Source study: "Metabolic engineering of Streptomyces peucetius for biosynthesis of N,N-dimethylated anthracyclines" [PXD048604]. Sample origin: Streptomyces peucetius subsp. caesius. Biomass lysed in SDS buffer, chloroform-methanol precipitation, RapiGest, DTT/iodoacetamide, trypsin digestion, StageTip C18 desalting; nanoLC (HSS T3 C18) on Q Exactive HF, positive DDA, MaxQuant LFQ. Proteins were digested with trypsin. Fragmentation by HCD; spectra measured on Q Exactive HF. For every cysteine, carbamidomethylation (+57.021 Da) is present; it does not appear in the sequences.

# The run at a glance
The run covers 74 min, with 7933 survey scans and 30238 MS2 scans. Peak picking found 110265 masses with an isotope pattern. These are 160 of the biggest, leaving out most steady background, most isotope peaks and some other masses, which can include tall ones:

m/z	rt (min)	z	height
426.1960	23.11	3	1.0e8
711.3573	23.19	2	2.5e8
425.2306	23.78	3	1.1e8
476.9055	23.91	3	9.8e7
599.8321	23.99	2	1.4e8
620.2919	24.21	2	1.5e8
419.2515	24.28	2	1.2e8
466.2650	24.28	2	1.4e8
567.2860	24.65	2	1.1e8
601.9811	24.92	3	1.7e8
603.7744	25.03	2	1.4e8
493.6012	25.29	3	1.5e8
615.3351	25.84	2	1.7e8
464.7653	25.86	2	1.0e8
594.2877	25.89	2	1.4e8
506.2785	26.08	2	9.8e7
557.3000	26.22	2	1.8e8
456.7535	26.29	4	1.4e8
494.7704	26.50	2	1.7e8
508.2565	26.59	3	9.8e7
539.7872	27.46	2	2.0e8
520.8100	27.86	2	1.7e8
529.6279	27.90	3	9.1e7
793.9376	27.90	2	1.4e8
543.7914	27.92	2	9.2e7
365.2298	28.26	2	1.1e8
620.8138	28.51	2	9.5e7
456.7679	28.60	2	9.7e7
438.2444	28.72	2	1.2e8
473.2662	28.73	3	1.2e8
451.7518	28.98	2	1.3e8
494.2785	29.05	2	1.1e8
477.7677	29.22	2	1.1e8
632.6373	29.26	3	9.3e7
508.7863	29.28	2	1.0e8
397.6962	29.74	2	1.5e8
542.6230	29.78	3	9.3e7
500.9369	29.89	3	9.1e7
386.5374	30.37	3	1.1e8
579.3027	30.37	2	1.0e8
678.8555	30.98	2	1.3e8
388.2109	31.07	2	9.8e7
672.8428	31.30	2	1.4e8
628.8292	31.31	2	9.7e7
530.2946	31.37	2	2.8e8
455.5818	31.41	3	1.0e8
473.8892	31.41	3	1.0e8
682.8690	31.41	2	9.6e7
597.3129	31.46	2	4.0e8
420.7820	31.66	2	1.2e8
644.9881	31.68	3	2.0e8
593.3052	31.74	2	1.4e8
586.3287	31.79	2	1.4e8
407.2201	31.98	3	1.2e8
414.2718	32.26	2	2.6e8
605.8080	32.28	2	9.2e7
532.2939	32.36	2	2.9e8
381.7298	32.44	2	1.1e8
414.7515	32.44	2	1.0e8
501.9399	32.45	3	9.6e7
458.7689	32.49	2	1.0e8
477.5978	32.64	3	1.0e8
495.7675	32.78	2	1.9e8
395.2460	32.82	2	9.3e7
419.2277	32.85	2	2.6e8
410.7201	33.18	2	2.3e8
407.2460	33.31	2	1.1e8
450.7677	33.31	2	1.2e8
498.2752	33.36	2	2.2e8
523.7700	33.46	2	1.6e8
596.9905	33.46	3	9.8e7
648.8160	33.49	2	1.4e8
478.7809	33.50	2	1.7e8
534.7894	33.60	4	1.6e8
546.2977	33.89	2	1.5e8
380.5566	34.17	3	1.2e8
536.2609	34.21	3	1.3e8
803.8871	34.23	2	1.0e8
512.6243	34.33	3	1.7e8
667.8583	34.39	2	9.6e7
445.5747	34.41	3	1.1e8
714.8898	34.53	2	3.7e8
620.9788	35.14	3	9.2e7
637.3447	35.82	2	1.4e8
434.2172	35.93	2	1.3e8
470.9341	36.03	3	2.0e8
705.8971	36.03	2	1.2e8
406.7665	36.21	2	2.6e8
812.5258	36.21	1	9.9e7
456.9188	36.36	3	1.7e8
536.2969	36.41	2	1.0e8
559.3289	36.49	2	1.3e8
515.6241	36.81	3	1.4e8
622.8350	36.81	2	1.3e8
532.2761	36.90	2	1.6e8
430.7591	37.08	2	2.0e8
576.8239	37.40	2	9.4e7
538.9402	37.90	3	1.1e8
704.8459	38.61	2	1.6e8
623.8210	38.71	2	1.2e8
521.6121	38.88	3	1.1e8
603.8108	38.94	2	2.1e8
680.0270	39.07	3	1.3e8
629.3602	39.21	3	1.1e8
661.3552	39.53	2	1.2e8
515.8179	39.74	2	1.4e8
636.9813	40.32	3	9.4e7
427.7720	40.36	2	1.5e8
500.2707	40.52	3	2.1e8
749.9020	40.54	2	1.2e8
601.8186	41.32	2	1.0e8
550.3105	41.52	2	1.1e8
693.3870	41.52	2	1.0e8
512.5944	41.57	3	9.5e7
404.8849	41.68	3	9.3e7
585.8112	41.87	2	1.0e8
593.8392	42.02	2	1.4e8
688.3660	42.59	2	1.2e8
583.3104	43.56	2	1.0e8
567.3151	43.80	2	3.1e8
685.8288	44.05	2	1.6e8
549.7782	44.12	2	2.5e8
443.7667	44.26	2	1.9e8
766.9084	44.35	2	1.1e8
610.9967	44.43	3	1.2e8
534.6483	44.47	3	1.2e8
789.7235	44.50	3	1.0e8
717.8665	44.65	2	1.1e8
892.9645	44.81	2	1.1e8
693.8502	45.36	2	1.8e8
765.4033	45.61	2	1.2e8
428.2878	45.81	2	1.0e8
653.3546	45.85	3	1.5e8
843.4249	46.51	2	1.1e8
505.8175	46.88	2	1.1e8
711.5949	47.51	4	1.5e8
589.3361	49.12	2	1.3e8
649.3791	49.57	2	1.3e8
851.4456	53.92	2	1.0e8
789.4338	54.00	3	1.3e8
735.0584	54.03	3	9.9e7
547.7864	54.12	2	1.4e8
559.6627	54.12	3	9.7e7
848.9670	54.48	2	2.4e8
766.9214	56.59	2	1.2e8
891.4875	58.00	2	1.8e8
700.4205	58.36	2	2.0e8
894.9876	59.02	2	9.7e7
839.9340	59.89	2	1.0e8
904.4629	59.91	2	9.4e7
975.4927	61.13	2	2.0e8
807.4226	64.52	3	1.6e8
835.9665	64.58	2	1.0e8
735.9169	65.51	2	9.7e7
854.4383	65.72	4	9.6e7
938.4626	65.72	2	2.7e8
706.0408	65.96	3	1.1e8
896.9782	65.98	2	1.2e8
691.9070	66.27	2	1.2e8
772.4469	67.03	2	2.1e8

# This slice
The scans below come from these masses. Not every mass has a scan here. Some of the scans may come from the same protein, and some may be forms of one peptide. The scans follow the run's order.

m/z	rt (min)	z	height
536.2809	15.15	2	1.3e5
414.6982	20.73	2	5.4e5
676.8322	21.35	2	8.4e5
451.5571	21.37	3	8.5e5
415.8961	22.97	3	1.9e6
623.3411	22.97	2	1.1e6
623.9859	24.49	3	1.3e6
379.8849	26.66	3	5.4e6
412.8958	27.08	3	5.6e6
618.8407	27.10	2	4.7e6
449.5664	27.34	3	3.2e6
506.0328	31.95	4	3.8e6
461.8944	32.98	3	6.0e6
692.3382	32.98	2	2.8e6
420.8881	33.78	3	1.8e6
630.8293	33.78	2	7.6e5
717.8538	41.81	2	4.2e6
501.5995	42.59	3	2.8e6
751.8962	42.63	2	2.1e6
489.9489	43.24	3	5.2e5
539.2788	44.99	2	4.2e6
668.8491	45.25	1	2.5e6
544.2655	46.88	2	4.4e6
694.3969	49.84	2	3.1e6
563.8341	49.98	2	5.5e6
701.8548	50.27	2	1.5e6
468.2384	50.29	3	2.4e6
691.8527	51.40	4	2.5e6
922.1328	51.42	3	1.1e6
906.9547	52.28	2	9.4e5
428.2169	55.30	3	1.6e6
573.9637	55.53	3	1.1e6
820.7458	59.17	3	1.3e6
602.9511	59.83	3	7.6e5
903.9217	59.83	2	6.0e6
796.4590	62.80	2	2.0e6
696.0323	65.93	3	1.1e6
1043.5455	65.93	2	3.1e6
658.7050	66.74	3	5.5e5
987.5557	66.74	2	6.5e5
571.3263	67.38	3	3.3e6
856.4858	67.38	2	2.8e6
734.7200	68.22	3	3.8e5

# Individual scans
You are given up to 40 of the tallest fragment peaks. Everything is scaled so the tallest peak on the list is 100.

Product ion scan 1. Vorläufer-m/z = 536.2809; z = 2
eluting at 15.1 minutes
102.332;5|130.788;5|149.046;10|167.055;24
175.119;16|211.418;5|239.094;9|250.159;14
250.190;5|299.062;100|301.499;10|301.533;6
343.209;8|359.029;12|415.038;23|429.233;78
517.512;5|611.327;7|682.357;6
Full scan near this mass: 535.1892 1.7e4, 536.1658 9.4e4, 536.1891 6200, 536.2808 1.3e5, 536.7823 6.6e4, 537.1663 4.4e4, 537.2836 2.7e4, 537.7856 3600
Leading candidate: no confident match

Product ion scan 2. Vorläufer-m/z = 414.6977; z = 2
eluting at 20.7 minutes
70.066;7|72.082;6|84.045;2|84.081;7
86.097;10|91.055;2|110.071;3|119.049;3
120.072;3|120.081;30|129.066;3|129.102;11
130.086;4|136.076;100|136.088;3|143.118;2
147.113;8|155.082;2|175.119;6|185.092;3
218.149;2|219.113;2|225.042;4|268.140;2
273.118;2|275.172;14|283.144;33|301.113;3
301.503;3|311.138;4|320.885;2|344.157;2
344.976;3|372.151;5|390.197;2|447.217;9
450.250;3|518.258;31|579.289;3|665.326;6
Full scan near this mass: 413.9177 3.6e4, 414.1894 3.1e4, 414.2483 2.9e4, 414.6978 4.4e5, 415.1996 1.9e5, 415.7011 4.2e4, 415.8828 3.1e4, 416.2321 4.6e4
Leading candidate: YFAGDGAK (confidence 99%)
Fragment matches: Imm-K-NH3 (84.081), Imm-F (120.081), int AG (129.066), y1-H2O (129.102), y1-NH3 (130.086), Imm-Y (136.076), y1 (147.113), y2 (218.149), int FA (219.113), y3 (275.172), a2 (283.144), int AGDG (301.113), b2 (311.138), y4 (390.197), y5 (447.217), y6 (518.258), y7 (665.326)

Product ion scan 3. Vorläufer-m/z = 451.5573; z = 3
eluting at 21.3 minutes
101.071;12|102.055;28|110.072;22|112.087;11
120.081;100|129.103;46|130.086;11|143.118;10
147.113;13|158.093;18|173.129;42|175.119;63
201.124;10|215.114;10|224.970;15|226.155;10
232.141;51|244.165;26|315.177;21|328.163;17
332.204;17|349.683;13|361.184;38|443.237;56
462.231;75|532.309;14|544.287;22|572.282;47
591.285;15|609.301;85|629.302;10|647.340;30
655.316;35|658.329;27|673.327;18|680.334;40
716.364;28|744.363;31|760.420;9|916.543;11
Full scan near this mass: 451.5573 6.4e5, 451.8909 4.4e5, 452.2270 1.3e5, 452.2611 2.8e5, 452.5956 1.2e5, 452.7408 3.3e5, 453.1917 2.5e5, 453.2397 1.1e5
Leading candidate: RTGQETAFTEGR (confidence 99%)
Fragment matches: Imm-Q (101.071), Imm-E (102.055), Imm-R-NH3 (112.087), Imm-F (120.081), b3(2+) (158.093), y1 (175.119), y2-NH3 (215.114), y2 (232.141), b3 (315.177), b6-H2O(2+) (328.163), y3 (361.184), b4 (443.237), y4 (462.231), a5 (544.287), b5 (572.282), y5-H2O (591.285), y5 (609.301), b6-H2O (655.316), b6 (673.327), y6 (680.334), b7 (744.363)

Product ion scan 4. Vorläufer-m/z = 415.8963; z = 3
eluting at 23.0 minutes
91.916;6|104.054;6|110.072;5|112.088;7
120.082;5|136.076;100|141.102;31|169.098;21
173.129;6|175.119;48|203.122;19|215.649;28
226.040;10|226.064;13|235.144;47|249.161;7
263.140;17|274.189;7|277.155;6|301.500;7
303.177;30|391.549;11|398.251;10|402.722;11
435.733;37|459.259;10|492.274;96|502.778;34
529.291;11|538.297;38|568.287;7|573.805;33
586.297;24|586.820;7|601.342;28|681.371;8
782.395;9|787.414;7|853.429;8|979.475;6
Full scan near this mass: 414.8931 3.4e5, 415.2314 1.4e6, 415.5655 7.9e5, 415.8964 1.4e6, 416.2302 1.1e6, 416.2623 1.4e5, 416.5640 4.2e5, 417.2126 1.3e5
Leading candidate: VYLAGRPGEQR (confidence 99%)
Fragment matches: Imm-R-NH3 (112.088), Imm-Y (136.076), y1 (175.119), a2 (235.144), int YL-CO (249.161), b2 (263.140), int YL (277.155), y2 (303.177), int LAGR (398.251), y8(2+) (435.733), y9(2+) (492.274), y5-H2O (568.287), y10(2+) (573.805), y5 (586.297), y7-NH3 (782.395), y8-NH3 (853.429)

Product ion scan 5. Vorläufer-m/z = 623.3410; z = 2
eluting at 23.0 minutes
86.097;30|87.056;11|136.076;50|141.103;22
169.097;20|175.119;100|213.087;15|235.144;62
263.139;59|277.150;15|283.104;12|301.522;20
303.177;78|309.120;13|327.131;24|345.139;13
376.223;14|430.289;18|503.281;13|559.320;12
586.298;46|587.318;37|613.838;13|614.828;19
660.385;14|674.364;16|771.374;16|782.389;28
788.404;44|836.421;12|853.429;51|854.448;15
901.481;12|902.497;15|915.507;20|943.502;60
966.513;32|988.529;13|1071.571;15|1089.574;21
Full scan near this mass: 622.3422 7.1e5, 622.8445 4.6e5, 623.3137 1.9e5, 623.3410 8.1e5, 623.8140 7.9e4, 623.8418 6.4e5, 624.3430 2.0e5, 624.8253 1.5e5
Same neutral mass as scan 4, in a different charge state and at about the same time. The peaks in common include scan 4's b2, y1, y2 and y5.
Leading candidate: VYLAGRPGEQR (confidence 99%)
Fragment matches: Imm-L/I (86.097), Imm-Y (136.076), y1 (175.119), a2 (235.144), b2 (263.139), y2 (303.177), b3 (376.223), y5 (586.298), precursor-NH3(2+) (614.828), b6 (660.385), y7-NH3 (782.389), y8-NH3 (853.429), a9 (915.507), b9 (943.502), y9-NH3 (966.513)
Another precursor seems to contribute: ETNLNNNSALR, 2+, precursor 623.31. Ions: b3 (345.139), y6 (674.364), y7 (788.404), y8 (901.481)

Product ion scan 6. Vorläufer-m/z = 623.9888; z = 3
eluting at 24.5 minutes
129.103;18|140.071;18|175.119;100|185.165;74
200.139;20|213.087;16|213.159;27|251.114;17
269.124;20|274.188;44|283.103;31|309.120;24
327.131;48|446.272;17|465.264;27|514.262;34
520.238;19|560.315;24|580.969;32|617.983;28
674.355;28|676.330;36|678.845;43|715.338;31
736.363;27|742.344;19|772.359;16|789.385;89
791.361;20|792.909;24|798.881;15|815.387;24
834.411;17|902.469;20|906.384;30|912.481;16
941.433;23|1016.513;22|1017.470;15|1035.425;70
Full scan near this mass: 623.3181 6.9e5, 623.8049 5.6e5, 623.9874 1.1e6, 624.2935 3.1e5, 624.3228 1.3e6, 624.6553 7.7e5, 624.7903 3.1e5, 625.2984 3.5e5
Leading candidate: ERIDNSPEQEREIVR (confidence 99%)
Fragment matches: y1 (175.119), b2-NH3 (269.124), y2 (274.188), y7(2+) (465.264), b4 (514.262), y14(3+) (580.969), precursor-H2O(3+) (617.983), y11(2+) (678.845), b6 (715.338), y12(2+) (736.363), b12(2+) (742.344), y13(2+) (792.909), b13(2+) (798.881), b8 (941.433)

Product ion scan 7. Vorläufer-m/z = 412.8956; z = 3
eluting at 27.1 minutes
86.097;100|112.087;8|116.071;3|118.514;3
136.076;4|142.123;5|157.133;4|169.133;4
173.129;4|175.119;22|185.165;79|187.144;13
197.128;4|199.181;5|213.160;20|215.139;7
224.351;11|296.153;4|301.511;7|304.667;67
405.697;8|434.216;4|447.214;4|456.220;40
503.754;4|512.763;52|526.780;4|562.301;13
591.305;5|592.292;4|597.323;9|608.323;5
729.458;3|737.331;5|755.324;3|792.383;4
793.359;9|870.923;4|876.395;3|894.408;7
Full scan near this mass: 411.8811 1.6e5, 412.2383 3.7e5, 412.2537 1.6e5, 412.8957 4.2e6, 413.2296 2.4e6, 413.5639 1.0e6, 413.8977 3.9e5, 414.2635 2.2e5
Leading candidate: LVITSDGGYRR (confidence 99%)
Fragment matches: Imm-L/I (86.097), Imm-R-NH3 (112.087), Imm-Y (136.076), y1 (175.119), a2 (185.165), int IT-CO (187.144), int IT-H2O (197.128), b2 (213.160), int IT (215.139), y5-NH3(2+) (296.153), y5(2+) (304.667), y7(2+) (405.697), int GGYR (434.216), y8-H2O(2+) (447.214), y8(2+) (456.220), y9-H2O(2+) (503.754), y9(2+) (512.763), y10(2+) (562.301), y5-NH3 (591.305), y5 (608.323), y7-H2O (792.383), y7-NH3 (793.359), y8-NH3 (894.408)

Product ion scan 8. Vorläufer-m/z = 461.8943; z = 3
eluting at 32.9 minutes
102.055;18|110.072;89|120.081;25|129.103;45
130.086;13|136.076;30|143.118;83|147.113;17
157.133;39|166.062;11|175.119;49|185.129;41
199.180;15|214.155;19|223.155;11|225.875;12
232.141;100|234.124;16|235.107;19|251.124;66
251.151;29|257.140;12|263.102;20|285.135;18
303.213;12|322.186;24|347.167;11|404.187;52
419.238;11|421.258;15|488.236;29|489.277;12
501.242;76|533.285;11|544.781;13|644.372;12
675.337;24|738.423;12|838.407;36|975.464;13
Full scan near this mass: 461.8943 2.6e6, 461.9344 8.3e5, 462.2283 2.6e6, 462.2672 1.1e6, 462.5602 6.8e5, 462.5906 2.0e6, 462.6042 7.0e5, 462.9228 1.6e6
Leading candidate: VAIHFEGEPGDGR (confidence 99%)
Fragment matches: Imm-E (102.055), Imm-H (110.072), Imm-F (120.081), a2 (143.118), int AI-CO (157.133), y1 (175.119), int AI (185.129), int IH-CO (223.155), y2 (232.141), y5(2+) (251.124), int IH (251.151), int HF-CO (257.140), int HF (285.135), int AIH (322.186), y3 (347.167), y4 (404.187), b4 (421.258), y5 (501.242)

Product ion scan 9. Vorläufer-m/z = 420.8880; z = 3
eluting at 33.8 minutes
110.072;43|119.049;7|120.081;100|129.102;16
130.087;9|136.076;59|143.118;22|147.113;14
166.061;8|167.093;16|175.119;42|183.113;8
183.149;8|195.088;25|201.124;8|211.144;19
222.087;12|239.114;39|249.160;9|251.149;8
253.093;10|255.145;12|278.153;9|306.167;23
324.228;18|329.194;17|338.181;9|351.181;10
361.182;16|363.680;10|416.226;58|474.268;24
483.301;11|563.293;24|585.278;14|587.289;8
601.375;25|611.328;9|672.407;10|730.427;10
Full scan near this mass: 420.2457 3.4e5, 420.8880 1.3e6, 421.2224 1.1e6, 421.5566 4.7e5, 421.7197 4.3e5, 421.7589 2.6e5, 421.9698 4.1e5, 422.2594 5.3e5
Leading candidate: VNHAYLFSGPR (confidence 99%)
Fragment matches: Imm-H (110.072), Imm-F (120.081), Imm-Y (136.076), y1 (175.119), y2-NH3 (255.145), y3 (329.194), b3 (351.181), y4 (416.226), y5 (563.293), b5 (585.278)

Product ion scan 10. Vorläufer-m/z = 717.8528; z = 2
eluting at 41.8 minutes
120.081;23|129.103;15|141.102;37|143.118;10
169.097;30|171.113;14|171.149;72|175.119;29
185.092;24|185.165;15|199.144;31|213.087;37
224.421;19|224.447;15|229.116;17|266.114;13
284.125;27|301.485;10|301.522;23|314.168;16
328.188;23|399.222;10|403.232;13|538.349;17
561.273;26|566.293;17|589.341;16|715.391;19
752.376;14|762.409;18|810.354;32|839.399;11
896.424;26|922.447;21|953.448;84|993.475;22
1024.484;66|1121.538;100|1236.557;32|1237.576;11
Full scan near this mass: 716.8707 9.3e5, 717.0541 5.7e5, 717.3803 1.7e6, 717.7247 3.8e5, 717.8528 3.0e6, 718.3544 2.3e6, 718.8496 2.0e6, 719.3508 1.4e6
Leading candidate: VVDPAGGSWYVER (confidence 99%)
Fragment matches: int PA-CO (141.102), int PA (169.097), a2 (171.149), y1 (175.119), int DP-CO (185.092), b2 (199.144), int DP (213.087), int VE (229.116), int DPA (284.125), b3 (314.168), y3 (403.232), y10(2+) (561.273), y4 (566.293), y5 (752.376), y6 (839.399), y7 (896.424), y8 (953.448), y9 (1024.484), y10 (1121.538), y11 (1236.557)
Another precursor seems to contribute: VLDLACGTGSITAR, 2+, precursor 717.38. Ions: b3 (328.188), y8 (762.409), y9 (922.447), y10 (993.475)

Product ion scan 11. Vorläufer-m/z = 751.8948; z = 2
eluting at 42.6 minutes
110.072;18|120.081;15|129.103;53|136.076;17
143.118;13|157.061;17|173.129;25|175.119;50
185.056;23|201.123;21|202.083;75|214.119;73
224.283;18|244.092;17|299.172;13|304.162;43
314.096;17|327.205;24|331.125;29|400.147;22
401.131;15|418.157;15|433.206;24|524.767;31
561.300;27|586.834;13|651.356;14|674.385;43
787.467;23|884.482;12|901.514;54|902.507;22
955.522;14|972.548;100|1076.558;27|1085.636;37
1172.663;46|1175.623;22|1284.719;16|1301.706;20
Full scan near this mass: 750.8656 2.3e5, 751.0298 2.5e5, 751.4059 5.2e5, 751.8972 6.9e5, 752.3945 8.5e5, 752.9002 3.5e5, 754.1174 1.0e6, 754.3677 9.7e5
Leading candidate: SNESLANLLKEER (confidence 99%)
Fragment matches: int SL-CO (173.129), y1 (175.119), b2-NH3 (185.056), int SL (201.123), b2 (202.083), int NE (244.092), int LAN (299.172), y2 (304.162), b3-NH3 (314.096), b3 (331.125), b4-H2O (400.147), b4-NH3 (401.131), b4 (418.157), y3 (433.206), y4 (561.300), y10(2+) (586.834), y11(2+) (651.356), y5 (674.385), y6 (787.467), y7-NH3 (884.482), y7 (901.514), y8-NH3 (955.522), y8 (972.548), y9 (1085.636), y10 (1172.663), y11 (1301.706)

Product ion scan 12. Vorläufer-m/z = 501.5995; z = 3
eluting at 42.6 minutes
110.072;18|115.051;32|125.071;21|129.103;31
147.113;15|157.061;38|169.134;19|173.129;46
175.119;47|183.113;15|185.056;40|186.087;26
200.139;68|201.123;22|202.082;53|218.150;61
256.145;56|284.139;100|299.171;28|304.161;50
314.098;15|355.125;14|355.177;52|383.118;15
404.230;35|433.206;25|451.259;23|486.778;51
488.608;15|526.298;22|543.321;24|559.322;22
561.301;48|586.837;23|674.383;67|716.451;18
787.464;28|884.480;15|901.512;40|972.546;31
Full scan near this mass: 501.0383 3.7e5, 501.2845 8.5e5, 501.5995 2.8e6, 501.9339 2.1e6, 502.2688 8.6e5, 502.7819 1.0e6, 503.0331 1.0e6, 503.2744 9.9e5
The same neutral mass as scan 11, at another charge and at about the same time. The peaks in common include scan 11's y2, y3, y4, y5, y6, y7, y8 and y10(2+).
Leading candidate: SNESLANLLKEER (confidence 99%)
Fragment matches: int SL-CO (173.129), y1 (175.119), int SL-H2O (183.113), b2-NH3 (185.056), int AN (186.087), int SL (201.123), b2 (202.082), int LAN (299.171), y2 (304.161), b3-NH3 (314.098), y3 (433.206), y7(2+) (451.259), y8(2+) (486.778), y9(2+) (543.321), y4 (561.301), y10(2+) (586.837), y5 (674.383), y6 (787.464), y7-NH3 (884.480), y7 (901.512), y8 (972.546)

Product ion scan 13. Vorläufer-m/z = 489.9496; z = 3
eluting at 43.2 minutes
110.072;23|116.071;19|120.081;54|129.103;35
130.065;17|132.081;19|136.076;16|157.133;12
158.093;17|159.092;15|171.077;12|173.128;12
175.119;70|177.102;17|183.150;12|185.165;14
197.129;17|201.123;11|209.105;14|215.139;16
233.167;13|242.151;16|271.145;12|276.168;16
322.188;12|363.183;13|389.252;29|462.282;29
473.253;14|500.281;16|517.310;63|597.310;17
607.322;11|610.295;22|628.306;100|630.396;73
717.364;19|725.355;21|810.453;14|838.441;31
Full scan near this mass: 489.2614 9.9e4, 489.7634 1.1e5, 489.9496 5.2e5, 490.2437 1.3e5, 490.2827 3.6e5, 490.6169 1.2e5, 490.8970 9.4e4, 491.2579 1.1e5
Leading candidate: LRDGADPLLQITR (confidence 99%)
Fragment matches: y1-NH3 (158.093), y1 (175.119), int IT-H2O (197.129), int IT (215.139), int LQ (242.151), y2 (276.168), b7(2+) (363.183), y3 (389.252), y4-NH3 (500.281), y4 (517.310), b6-H2O (610.295), b6 (628.306), y5 (630.396), b7 (725.355), a8 (810.453), b8 (838.441)

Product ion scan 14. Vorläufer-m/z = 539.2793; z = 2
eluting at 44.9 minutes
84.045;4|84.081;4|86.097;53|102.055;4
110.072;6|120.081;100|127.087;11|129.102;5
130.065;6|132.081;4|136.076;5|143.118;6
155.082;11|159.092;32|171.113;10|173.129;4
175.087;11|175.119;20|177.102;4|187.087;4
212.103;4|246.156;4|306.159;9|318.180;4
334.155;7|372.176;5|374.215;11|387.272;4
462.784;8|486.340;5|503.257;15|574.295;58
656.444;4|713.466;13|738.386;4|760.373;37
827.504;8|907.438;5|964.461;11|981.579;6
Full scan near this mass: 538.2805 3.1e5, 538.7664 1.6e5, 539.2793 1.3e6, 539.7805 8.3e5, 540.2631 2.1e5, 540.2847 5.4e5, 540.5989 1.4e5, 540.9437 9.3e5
Leading candidate: LGFWAEQAR (confidence 99%)
Fragment matches: Imm-E-H2O (84.045), Imm-L/I (86.097), Imm-E (102.055), Imm-F (120.081), a2 (143.118), Imm-W (159.092), b2 (171.113), y1 (175.119), y2 (246.156), int FW-CO (306.159), b3 (318.180), int FW (334.155), y6-NH3(2+) (372.176), y3 (374.215), y4 (503.257), y5 (574.295), y6 (760.373), y7 (907.438), y8 (964.461)

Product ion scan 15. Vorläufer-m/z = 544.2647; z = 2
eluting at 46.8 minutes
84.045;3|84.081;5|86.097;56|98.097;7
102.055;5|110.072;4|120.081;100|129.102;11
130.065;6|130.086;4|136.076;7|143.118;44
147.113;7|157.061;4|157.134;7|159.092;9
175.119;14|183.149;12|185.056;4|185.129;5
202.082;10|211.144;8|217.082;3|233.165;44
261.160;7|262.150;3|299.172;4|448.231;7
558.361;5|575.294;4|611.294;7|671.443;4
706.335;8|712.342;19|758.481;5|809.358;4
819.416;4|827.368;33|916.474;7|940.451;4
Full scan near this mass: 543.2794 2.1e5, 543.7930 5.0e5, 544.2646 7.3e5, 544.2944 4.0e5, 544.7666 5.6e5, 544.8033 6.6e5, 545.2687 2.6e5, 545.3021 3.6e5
Leading candidate: FLDTYWSR (confidence 99%)
Fragment matches: Imm-L/I (86.097), Imm-F (120.081), Imm-Y (136.076), Imm-W (159.092), y1 (175.119), int DT (217.082), a2 (233.165), b2 (261.160), y2 (262.150), y3 (448.231), y4 (611.294), y5 (712.342), y6-H2O (809.358), y6 (827.368), y7 (940.451)

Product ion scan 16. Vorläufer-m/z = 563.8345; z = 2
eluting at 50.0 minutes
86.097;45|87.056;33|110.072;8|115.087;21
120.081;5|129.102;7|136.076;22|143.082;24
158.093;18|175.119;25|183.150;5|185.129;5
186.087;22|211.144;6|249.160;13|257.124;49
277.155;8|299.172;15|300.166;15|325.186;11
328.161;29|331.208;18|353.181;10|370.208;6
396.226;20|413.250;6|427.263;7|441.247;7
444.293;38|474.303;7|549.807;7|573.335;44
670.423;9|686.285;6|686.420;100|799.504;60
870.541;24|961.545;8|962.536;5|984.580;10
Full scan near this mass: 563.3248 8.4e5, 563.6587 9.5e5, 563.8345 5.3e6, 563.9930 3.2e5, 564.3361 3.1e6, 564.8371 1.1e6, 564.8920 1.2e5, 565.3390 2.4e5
Leading candidate: AANALLELGVR (confidence 99%)
Fragment matches: Imm-L/I (86.097), Imm-N (87.056), a2 (115.087), b2 (143.082), y1-NH3 (158.093), y1 (175.119), int AL (185.129), int AN (186.087), b3 (257.124), int NAL (299.172), a4 (300.166), b4 (328.161), y3 (331.208), int ANAL (370.208), a5 (413.250), y4-NH3 (427.263), b5 (441.247), y4 (444.293), y5 (573.335), y6 (686.420), y7 (799.504), y8 (870.541), y9 (984.580)

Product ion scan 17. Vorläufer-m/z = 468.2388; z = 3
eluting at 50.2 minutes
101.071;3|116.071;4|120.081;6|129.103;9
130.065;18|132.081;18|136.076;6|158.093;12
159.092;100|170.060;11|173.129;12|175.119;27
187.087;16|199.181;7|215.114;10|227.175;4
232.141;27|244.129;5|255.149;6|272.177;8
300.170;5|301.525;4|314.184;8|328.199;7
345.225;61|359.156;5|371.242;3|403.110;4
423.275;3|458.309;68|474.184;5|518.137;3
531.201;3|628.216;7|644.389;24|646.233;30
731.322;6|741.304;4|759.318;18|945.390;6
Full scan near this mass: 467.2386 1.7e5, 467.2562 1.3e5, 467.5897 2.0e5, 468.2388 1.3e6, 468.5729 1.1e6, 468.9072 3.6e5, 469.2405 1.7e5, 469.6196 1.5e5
Leading candidate: KDDDGDIWLLGR (confidence 99%)
Fragment matches: y1-NH3 (158.093), Imm-W (159.092), y1 (175.119), int LL-CO (199.181), y2-NH3 (215.114), int LL (227.175), y2 (232.141), b2 (244.129), int IW-CO (272.177), int IW (300.170), y5-NH3(2+) (314.184), y3-NH3 (328.199), y3 (345.225), b3 (359.156), int DDDG (403.110), y4 (458.309), b4 (474.184), b5 (531.201), b6-H2O (628.216), y5 (644.389), b6 (646.233), a7 (731.322), b7-H2O (741.304), b7 (759.318), b8 (945.390)

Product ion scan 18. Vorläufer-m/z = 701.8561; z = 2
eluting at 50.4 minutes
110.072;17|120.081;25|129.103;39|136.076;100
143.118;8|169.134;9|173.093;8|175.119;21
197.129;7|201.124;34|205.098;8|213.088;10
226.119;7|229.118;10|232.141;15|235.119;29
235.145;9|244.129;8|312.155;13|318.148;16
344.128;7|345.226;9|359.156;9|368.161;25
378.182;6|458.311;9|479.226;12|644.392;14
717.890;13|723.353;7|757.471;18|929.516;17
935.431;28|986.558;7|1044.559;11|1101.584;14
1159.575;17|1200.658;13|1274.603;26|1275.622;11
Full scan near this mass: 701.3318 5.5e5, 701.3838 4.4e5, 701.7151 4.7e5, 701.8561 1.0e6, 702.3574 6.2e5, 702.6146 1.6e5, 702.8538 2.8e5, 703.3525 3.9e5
Same neutral mass as scan 17, in a different charge state and at about the same time. Recurring here: that scan's b2, b3, y1, y2, y3, y4 and y5.
Leading candidate: KDDDGDIWLLGR (confidence 99%)
Fragment matches: y1 (175.119), b2-H2O (226.119), y2 (232.141), b2 (244.129), y3 (345.226), b3 (359.156), y4 (458.311), y5 (644.392), y6 (757.471), y8 (929.516), y9 (1044.559), y10 (1159.575), y11 (1274.603)

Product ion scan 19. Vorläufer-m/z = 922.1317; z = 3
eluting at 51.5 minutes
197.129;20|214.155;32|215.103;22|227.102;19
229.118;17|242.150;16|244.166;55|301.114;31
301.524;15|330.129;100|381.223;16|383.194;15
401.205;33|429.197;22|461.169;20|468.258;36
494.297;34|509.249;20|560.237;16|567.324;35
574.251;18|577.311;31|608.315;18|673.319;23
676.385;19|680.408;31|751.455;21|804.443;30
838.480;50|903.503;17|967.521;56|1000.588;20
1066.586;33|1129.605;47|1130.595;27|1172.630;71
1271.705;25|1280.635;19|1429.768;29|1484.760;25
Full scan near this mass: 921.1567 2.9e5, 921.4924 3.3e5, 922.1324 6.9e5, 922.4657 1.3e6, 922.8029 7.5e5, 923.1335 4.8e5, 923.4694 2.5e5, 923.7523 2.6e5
Leading candidate: VDDVMLVSGHNISTTEVESALVSHPK (confidence 99%)
Fragment matches: b2 (215.103), int EV (229.118), y2 (244.166), b3 (330.129), y3 (381.223), a4 (401.205), b4 (429.197), int DDVM (461.169), y4 (468.258), b5 (560.237), y5 (567.324), b6 (673.319), y6 (680.408), y7 (751.455), y8 (838.480), y9 (967.521), y10 (1066.586), b12 (1280.635), y14 (1484.760)

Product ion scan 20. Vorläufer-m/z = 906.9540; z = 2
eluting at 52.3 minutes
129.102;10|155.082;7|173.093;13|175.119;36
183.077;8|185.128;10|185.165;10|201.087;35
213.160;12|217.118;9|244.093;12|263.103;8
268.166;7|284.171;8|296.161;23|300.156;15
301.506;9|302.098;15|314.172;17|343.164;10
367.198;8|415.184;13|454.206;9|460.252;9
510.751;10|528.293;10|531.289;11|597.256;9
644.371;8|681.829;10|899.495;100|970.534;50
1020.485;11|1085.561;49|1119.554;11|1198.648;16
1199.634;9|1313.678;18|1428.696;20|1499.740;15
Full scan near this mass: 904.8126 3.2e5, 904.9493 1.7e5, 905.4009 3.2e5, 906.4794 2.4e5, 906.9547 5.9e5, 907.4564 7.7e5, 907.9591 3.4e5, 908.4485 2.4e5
Leading candidate: EALADDLDAPSALAAVDR (confidence 99%)
Fragment matches: a2 (173.093), y1 (175.119), b2-H2O (183.077), int AL (185.128), b2 (201.087), b3-H2O (296.161), int LAD (300.156), int ADD (302.098), b3 (314.172), b4-H2O (367.198), int LADD (415.184), y4 (460.252), y5 (531.289), b6-H2O (597.256), y6 (644.371), y9 (899.495), y10 (970.534), y11 (1085.561), y12 (1198.648), y13 (1313.678), y14 (1428.696), y15 (1499.740)

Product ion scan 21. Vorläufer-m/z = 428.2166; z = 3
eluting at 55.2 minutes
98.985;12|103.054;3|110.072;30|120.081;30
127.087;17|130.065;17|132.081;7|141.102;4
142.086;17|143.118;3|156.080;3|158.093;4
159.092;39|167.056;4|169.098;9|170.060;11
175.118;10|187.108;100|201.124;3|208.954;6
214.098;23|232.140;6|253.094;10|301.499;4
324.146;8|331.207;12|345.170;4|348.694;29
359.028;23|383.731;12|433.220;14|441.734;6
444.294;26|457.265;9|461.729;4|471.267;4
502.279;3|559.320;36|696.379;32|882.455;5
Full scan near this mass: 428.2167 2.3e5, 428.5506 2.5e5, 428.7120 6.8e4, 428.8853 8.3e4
Leading candidate: DVWWHDIVGR (confidence 99%)
Fragment matches: Imm-H (110.072), y1-NH3 (158.093), Imm-W (159.092), y1 (175.118), a2 (187.108), y2 (232.140), int HD (253.094), int WH (324.146), y3 (331.207), y6(2+) (348.694), y7-NH3(2+) (433.220), y7(2+) (441.734), y4 (444.294), y5 (559.320), y6 (696.379), y7 (882.455)

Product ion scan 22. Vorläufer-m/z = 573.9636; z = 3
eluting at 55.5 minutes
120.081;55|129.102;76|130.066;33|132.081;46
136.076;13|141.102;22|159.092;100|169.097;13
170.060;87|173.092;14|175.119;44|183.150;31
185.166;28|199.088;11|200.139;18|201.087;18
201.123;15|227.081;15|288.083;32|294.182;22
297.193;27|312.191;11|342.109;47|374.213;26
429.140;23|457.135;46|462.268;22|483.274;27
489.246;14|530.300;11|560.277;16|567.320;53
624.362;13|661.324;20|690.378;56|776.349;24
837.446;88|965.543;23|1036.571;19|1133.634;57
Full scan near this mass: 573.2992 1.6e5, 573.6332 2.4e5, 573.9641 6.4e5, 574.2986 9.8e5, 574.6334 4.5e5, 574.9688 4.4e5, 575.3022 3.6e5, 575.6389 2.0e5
Leading candidate: WGDDIPAKFDLSSLR (confidence 99%)
Fragment matches: Imm-F (120.081), int PA-CO (141.102), Imm-W (159.092), int PA (169.097), y1 (175.119), int AK (200.139), int LS (201.123), int GDD (288.083), int PAK (297.193), y4 (462.268), y8(2+) (483.274), y10(2+) (567.320), y6 (690.378), y7 (837.446), y8 (965.543), y9 (1036.571), y10 (1133.634)

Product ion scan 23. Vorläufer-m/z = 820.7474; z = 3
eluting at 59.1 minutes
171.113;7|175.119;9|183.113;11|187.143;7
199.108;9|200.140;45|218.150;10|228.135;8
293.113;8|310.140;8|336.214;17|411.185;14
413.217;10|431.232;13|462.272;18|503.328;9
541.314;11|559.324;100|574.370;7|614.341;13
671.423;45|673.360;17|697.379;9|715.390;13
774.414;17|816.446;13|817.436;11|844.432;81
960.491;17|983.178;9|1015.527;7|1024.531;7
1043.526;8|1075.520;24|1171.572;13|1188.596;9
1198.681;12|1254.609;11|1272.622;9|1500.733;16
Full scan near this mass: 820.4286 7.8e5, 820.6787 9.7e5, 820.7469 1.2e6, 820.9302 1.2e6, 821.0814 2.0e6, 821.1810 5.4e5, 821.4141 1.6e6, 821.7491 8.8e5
Leading candidate: RLSWATEPTETLDWTNPPFAK (confidence 99%)
Fragment matches: int PT-CO (171.113), y3(2+) (183.113), int PT (199.108), y2-H2O (200.140), y2 (218.150), int PPFA (413.217), y4 (462.272), y5 (559.324), b5 (614.341), y6 (673.360), b6-H2O (697.379), b6 (715.390), y7 (774.414), b7 (844.432), y8 (960.491), y9 (1075.520), b10 (1171.572), y10 (1188.596), b11-H2O (1254.609), b11 (1272.622), b13 (1500.733)

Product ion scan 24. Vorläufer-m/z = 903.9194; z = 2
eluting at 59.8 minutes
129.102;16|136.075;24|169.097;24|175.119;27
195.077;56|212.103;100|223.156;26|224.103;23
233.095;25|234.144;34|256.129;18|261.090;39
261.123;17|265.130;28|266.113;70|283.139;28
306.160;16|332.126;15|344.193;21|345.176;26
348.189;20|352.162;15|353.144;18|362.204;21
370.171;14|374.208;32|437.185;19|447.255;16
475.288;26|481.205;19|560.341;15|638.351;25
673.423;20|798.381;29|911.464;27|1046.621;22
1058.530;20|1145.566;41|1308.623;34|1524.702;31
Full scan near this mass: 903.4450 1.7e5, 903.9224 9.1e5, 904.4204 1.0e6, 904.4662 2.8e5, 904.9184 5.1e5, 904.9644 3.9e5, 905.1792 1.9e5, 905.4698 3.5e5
Leading candidate: NPASEYSFLCYLQSK (confidence 90%)
Fragment matches: y1-H2O (129.102), Imm-Y (136.075), int PA (169.097), b2-NH3 (195.077), b2 (212.103), y2 (234.144), int PAS (256.129), b3-H2O (265.130), b3-NH3 (266.113), b3 (283.139), y3-H2O (344.193), y3-NH3 (345.176), b4-H2O (352.162), b4-NH3 (353.144), y3 (362.204), b4 (370.171), int LCY (437.185), y4 (475.288), b5-H2O (481.205), y5 (638.351), y6 (798.381), y7 (911.464), y8 (1058.530), y9 (1145.566), y10 (1308.623), y12 (1524.702)
Another precursor seems to contribute: MEASLDDPYILIVNSK, 2+, precursor 904.46. Ions: b2 (261.090), b3 (332.126), y3 (348.189), y4 (447.255), y5 (560.341), y6 (673.423), y9 (1046.621)

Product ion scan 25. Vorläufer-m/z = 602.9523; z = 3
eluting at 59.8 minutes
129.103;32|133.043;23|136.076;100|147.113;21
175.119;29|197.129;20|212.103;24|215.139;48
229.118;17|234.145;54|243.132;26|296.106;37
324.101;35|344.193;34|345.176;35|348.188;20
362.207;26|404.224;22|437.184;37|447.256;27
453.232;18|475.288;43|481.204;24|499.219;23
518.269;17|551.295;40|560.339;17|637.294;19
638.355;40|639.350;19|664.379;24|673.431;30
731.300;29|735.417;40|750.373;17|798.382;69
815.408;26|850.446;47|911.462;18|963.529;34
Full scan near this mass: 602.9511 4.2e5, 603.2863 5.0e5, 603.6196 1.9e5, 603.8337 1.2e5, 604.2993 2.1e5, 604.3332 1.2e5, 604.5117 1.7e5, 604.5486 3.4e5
Same neutral mass as scan 24, in a different charge state and at about the same time. The peaks in common include scan 24's b2, y2, y3, y4, y5, y6 and y7.
Leading candidate: NPASEYSFLCYLQSK (confidence 99%)
Fragment matches: y1-H2O (129.103), Imm-C(cam) (133.043), Imm-Y (136.076), y1 (147.113), b2 (212.103), y2 (234.145), int CY-CO (296.106), int CY (324.101), y3-H2O (344.193), y3-NH3 (345.176), y3 (362.207), int LCY (437.184), y4 (475.288), b5-H2O (481.204), b5 (499.219), y5 (638.355), b7-H2O (731.300), y6 (798.382), y7 (911.462)
Another precursor seems to contribute: ELLDALFTQR, 2+, precursor 603.33. Ions: y1 (175.119), b2 (243.132), y3 (404.224), y4 (551.295), y5 (664.379), y6 (735.417), y7 (850.446), y8 (963.529)

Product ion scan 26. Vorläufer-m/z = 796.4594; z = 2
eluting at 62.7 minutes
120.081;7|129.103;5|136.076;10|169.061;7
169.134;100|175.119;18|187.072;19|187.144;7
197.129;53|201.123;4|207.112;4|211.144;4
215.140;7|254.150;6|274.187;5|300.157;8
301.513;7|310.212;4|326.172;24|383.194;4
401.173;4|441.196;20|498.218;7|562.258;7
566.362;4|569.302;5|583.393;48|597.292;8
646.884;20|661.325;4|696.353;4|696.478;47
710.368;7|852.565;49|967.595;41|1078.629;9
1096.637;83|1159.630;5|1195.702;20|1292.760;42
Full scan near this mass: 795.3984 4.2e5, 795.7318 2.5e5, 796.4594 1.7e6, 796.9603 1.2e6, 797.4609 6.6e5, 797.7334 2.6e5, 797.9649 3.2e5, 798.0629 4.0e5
Leading candidate: EGIPVEDGVLPLVVR (confidence 99%)
Fragment matches: b2-H2O (169.061), int PV-CO (169.134), y1 (175.119), b2 (187.072), int PV (197.129), int IP (211.144), y2 (274.187), b3 (300.157), int IPV (310.212), int PVE (326.172), int PVED (441.196), int PVEDG (498.218), y5-NH3 (566.362), y5 (583.393), int PVEDGV (597.292), y12(2+) (646.884), y6 (696.478), y8 (852.565), y9 (967.595), y10-H2O (1078.629), y10 (1096.637), y11 (1195.702), y12 (1292.760)

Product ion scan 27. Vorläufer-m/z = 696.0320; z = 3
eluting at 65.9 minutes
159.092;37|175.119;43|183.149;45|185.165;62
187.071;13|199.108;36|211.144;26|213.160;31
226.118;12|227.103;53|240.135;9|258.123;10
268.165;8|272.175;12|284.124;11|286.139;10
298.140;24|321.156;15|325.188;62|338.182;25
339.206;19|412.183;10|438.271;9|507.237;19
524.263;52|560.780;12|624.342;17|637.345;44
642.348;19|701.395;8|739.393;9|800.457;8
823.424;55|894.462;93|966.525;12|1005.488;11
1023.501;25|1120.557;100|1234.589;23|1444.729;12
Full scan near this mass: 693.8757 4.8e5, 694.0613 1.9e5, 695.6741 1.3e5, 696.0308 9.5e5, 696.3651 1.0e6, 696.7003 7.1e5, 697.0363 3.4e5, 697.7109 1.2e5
Leading candidate: VLGSVGEPINPEAWIWYR (confidence 99%)
Fragment matches: Imm-W (159.092), y1 (175.119), int PI-CO (183.149), a2 (185.165), int GE (187.071), int EP-CO (199.108), int PI (211.144), b2 (213.160), int EP (227.103), int AW (258.123), int GEP (284.124), int VGE (286.139), int PEA (298.140), y2-NH3 (321.156), int PIN (325.188), y2 (338.182), b4-H2O (339.206), int NPEA (412.183), b5-H2O (438.271), y3-NH3 (507.237), y3 (524.263), y8(2+) (560.780), b7-H2O (624.342), y4 (637.345), b7 (642.348), b8 (739.393), y5 (823.424), y6 (894.462), b10 (966.525), y7-H2O (1005.488), y7 (1023.501), y8 (1120.557), y9 (1234.589), y11 (1444.729)

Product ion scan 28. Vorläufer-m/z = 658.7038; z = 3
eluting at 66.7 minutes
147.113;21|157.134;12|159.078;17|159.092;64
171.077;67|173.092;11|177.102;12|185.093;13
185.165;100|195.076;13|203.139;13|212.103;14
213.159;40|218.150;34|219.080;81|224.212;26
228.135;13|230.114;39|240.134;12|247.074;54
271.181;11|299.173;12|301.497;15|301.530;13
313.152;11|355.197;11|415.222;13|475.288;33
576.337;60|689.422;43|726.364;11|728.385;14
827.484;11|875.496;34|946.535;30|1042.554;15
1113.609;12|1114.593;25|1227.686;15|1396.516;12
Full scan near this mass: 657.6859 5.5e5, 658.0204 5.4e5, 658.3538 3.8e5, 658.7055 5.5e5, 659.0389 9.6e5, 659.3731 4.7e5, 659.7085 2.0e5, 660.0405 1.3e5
Leading candidate: LVETALTQTAAWLTGSLAK (confidence 90%)
Fragment matches: y1 (147.113), int TG (159.078), Imm-W (159.092), int TA (173.092), a2 (185.165), int TQ-H2O (212.103), b2 (213.159), y2 (218.150), int TQ (230.114), int ETAL (415.222), y5 (475.288), y6 (576.337), y7 (689.422), y8 (875.496), y9 (946.535)

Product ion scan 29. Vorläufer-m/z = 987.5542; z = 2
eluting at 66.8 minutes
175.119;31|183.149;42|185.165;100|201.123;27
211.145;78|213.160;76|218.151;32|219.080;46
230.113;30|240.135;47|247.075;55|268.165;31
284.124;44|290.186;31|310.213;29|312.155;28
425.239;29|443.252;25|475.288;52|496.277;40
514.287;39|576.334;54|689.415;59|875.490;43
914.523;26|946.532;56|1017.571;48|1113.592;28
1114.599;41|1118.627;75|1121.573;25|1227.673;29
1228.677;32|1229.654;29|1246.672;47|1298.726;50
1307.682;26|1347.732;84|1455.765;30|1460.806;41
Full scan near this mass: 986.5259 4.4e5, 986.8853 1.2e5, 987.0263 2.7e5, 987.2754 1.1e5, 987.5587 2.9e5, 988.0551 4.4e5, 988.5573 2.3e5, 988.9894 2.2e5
Same neutral mass as scan 28, in a different charge state and at about the same time. The peaks in common include scan 28's b2, y2, y5, y6, y7, y8 and y9.
Leading candidate: LVETALTQTAAWLTGSLAK (confidence 99%)
Fragment matches: a2 (185.165), y2-NH3 (201.123), b2 (213.160), y2 (218.151), int TQ (230.113), b4-H2O (425.239), b4 (443.252), y5 (475.288), b5-H2O (496.277), b5 (514.287), y6 (576.334), y7 (689.415), y8 (875.490), y9 (946.532), y10 (1017.571), y11 (1118.627), y12-H2O (1228.677), y12-NH3 (1229.654), y12 (1246.672), y13 (1347.732), y14 (1460.806)

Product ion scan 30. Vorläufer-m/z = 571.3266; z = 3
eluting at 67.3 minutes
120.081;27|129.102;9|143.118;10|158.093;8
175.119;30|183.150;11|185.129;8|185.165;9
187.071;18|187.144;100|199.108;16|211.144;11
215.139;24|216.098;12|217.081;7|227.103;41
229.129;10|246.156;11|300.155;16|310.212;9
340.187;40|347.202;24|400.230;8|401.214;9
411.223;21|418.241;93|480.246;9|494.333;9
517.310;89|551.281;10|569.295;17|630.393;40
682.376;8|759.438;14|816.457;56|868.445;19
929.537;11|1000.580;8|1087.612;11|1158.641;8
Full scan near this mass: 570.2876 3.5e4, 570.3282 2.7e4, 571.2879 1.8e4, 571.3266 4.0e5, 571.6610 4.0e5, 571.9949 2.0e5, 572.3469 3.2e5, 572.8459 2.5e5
Leading candidate: TLPELASALGELVATAR (confidence 99%)
Fragment matches: y1-NH3 (158.093), y1 (175.119), int LP-CO (183.150), int LA (185.129), int GE (187.071), a2 (187.144), int PE-CO (199.108), int LP (211.144), b2 (215.139), int PE (227.103), y2-NH3 (229.129), y2 (246.156), int LGE (300.155), int LPE (340.187), y3 (347.202), y4-H2O (400.230), y4-NH3 (401.214), int PELA (411.223), y4 (418.241), y5 (517.310), int PELASA (569.295), y6 (630.393), y7 (759.438), y8 (816.457), y9 (929.537), y10 (1000.580), y11 (1087.612), y12 (1158.641)

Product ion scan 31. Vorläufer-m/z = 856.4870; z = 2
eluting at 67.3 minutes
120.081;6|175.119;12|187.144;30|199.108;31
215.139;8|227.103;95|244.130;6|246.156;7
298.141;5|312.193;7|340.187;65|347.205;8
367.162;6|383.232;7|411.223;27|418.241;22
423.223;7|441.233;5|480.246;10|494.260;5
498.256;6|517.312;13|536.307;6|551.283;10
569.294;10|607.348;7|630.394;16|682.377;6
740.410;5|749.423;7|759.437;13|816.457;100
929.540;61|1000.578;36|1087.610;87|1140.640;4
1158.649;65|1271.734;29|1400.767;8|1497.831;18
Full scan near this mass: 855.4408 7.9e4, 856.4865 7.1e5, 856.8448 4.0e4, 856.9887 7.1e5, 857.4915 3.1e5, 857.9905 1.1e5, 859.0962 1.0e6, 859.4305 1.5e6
The same neutral mass as scan 30, at another charge and at about the same time. The peaks in common include that scan's y5, y6, y7, y8, y9, y10, y11 and y12.
Leading candidate: TLPELASALGELVATAR (confidence 99%)
Fragment matches: y1 (175.119), a2 (187.144), int PE-CO (199.108), b2 (215.139), int PE (227.103), int ATA (244.130), y2 (246.156), b3 (312.193), int LPE (340.187), y3 (347.205), int PELA (411.223), y4 (418.241), b4-H2O (423.223), b4 (441.233), int PELAS (498.256), y5 (517.312), b5-H2O (536.307), int PELASA (569.294), b6-H2O (607.348), y6 (630.394), y15-H2O(2+) (740.410), y15(2+) (749.423), y7 (759.437), y8 (816.457), y9 (929.540), y10 (1000.578), y11 (1087.610), y12-H2O (1140.640), y12 (1158.649), y13 (1271.734), y14 (1400.767), y15 (1497.831)

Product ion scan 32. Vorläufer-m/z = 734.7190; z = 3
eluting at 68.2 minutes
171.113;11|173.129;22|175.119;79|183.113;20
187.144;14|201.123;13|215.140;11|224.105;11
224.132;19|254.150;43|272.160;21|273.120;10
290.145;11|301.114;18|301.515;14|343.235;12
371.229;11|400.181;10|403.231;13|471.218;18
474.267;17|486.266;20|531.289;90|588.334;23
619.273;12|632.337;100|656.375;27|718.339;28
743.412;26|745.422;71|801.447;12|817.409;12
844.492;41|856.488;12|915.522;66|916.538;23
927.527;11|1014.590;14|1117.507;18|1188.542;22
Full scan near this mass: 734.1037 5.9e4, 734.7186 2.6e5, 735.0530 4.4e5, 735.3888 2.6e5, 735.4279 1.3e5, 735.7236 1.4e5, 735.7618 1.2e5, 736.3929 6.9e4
Leading candidate: AGVDEFVVAGGDAVAVLTGALDR (confidence 99%)
Fragment matches: int VA (171.113), y1 (175.119), int LT-CO (187.144), int LT (215.140), int LTG-H2O (254.150), int LTG (272.160), y2-NH3 (273.120), y2 (290.145), int AGGD (301.114), int VLTG (371.229), y3 (403.231), y4 (474.267), y5 (531.289), b6 (619.273), y6 (632.337), b7 (718.339), y7 (745.422), b8 (817.409), y8 (844.492), y9 (915.522), y10 (1014.590), b12 (1117.507), b13 (1188.542)

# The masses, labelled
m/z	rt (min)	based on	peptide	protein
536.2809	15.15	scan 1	unknown	-
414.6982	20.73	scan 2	YFAGDGAK	acs
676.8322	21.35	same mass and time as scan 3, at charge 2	RTGQETAFTEGR	acs
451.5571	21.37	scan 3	RTGQETAFTEGR	acs
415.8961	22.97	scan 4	VYLAGRPGEQR	methylmalonyl-CoA mutase (A0ABY6I028)
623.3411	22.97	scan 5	VYLAGRPGEQR	methylmalonyl-CoA mutase (A0ABY6I028)
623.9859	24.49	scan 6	ERIDNSPEQEREIVR	-
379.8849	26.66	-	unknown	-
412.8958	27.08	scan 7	LVITSDGGYRR	acs
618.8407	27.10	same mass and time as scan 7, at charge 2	LVITSDGGYRR	acs
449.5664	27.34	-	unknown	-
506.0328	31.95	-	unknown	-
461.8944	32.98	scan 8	VAIHFEGEPGDGR	acs
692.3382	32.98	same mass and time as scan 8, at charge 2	VAIHFEGEPGDGR	acs
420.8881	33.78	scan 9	VNHAYLFSGPR	dnaX
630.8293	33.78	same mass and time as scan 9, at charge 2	VNHAYLFSGPR	dnaX
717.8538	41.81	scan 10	VVDPAGGSWYVER	methylmalonyl-CoA mutase (A0ABY6I028)
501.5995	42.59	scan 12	SNESLANLLKEER	acs
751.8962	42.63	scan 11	SNESLANLLKEER	acs
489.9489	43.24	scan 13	LRDGADPLLQITR	-
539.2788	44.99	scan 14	LGFWAEQAR	acs
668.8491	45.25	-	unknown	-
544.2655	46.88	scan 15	FLDTYWSR	acs
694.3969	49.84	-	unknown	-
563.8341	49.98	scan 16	AANALLELGVR	acs
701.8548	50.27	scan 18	KDDDGDIWLLGR	acs
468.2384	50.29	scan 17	KDDDGDIWLLGR	acs
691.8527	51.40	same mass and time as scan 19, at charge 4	VDDVMLVSGHNISTTEVESALVSHPK	acs
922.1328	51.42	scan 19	VDDVMLVSGHNISTTEVESALVSHPK	acs
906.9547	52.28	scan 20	EALADDLDAPSALAAVDR	-
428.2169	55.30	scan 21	DVWWHDIVGR	acs
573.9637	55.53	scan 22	WGDDIPAKFDLSSLR	acs
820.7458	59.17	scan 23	RLSWATEPTETLDWTNPPFAK	acs
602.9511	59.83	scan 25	NPASEYSFLCYLQSK	-
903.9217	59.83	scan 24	NPASEYSFLCYLQSK	-
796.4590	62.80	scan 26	EGIPVEDGVLPLVVR	dnaX
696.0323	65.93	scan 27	VLGSVGEPINPEAWIWYR	acs
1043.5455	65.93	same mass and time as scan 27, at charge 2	VLGSVGEPINPEAWIWYR	acs
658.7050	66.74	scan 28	LVETALTQTAAWLTGSLAK	-
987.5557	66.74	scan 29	LVETALTQTAAWLTGSLAK	-
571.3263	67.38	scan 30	TLPELASALGELVATAR	-
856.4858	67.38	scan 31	TLPELASALGELVATAR	-
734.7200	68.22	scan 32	AGVDEFVVAGGDAVAVLTGALDR	methylmalonyl-CoA mutase (A0ABY6I028)

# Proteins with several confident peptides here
- Scans 2, 3, 7, 8, 11, 12, 14, 15, 16, 17, 18, 19, 21, 22, 23 and 27: 14 peptides of Acetyl-coenzyme A synthetase (acs, A0ABY6I953). These scans cover residues 2-14, 41-70, 96-108, 122-132, 184-194, 222-243, 368-400, 485-492 and 497-542 of its 651 residues.
- Scans 4, 5, 10 and 32: 3 peptides of methylmalonyl-CoA mutase (OGH68_01715, A0ABY6I028). These scans cover residues 385-397, 587-597 and 603-625 of its 629 residues.
- Scans 9 and 26: 2 peptides of DNA polymerase III subunit gamma/tau (dnaX, A0ABY6I7Y9). These scans cover residues 37-47 and 196-210 of its 773 residues.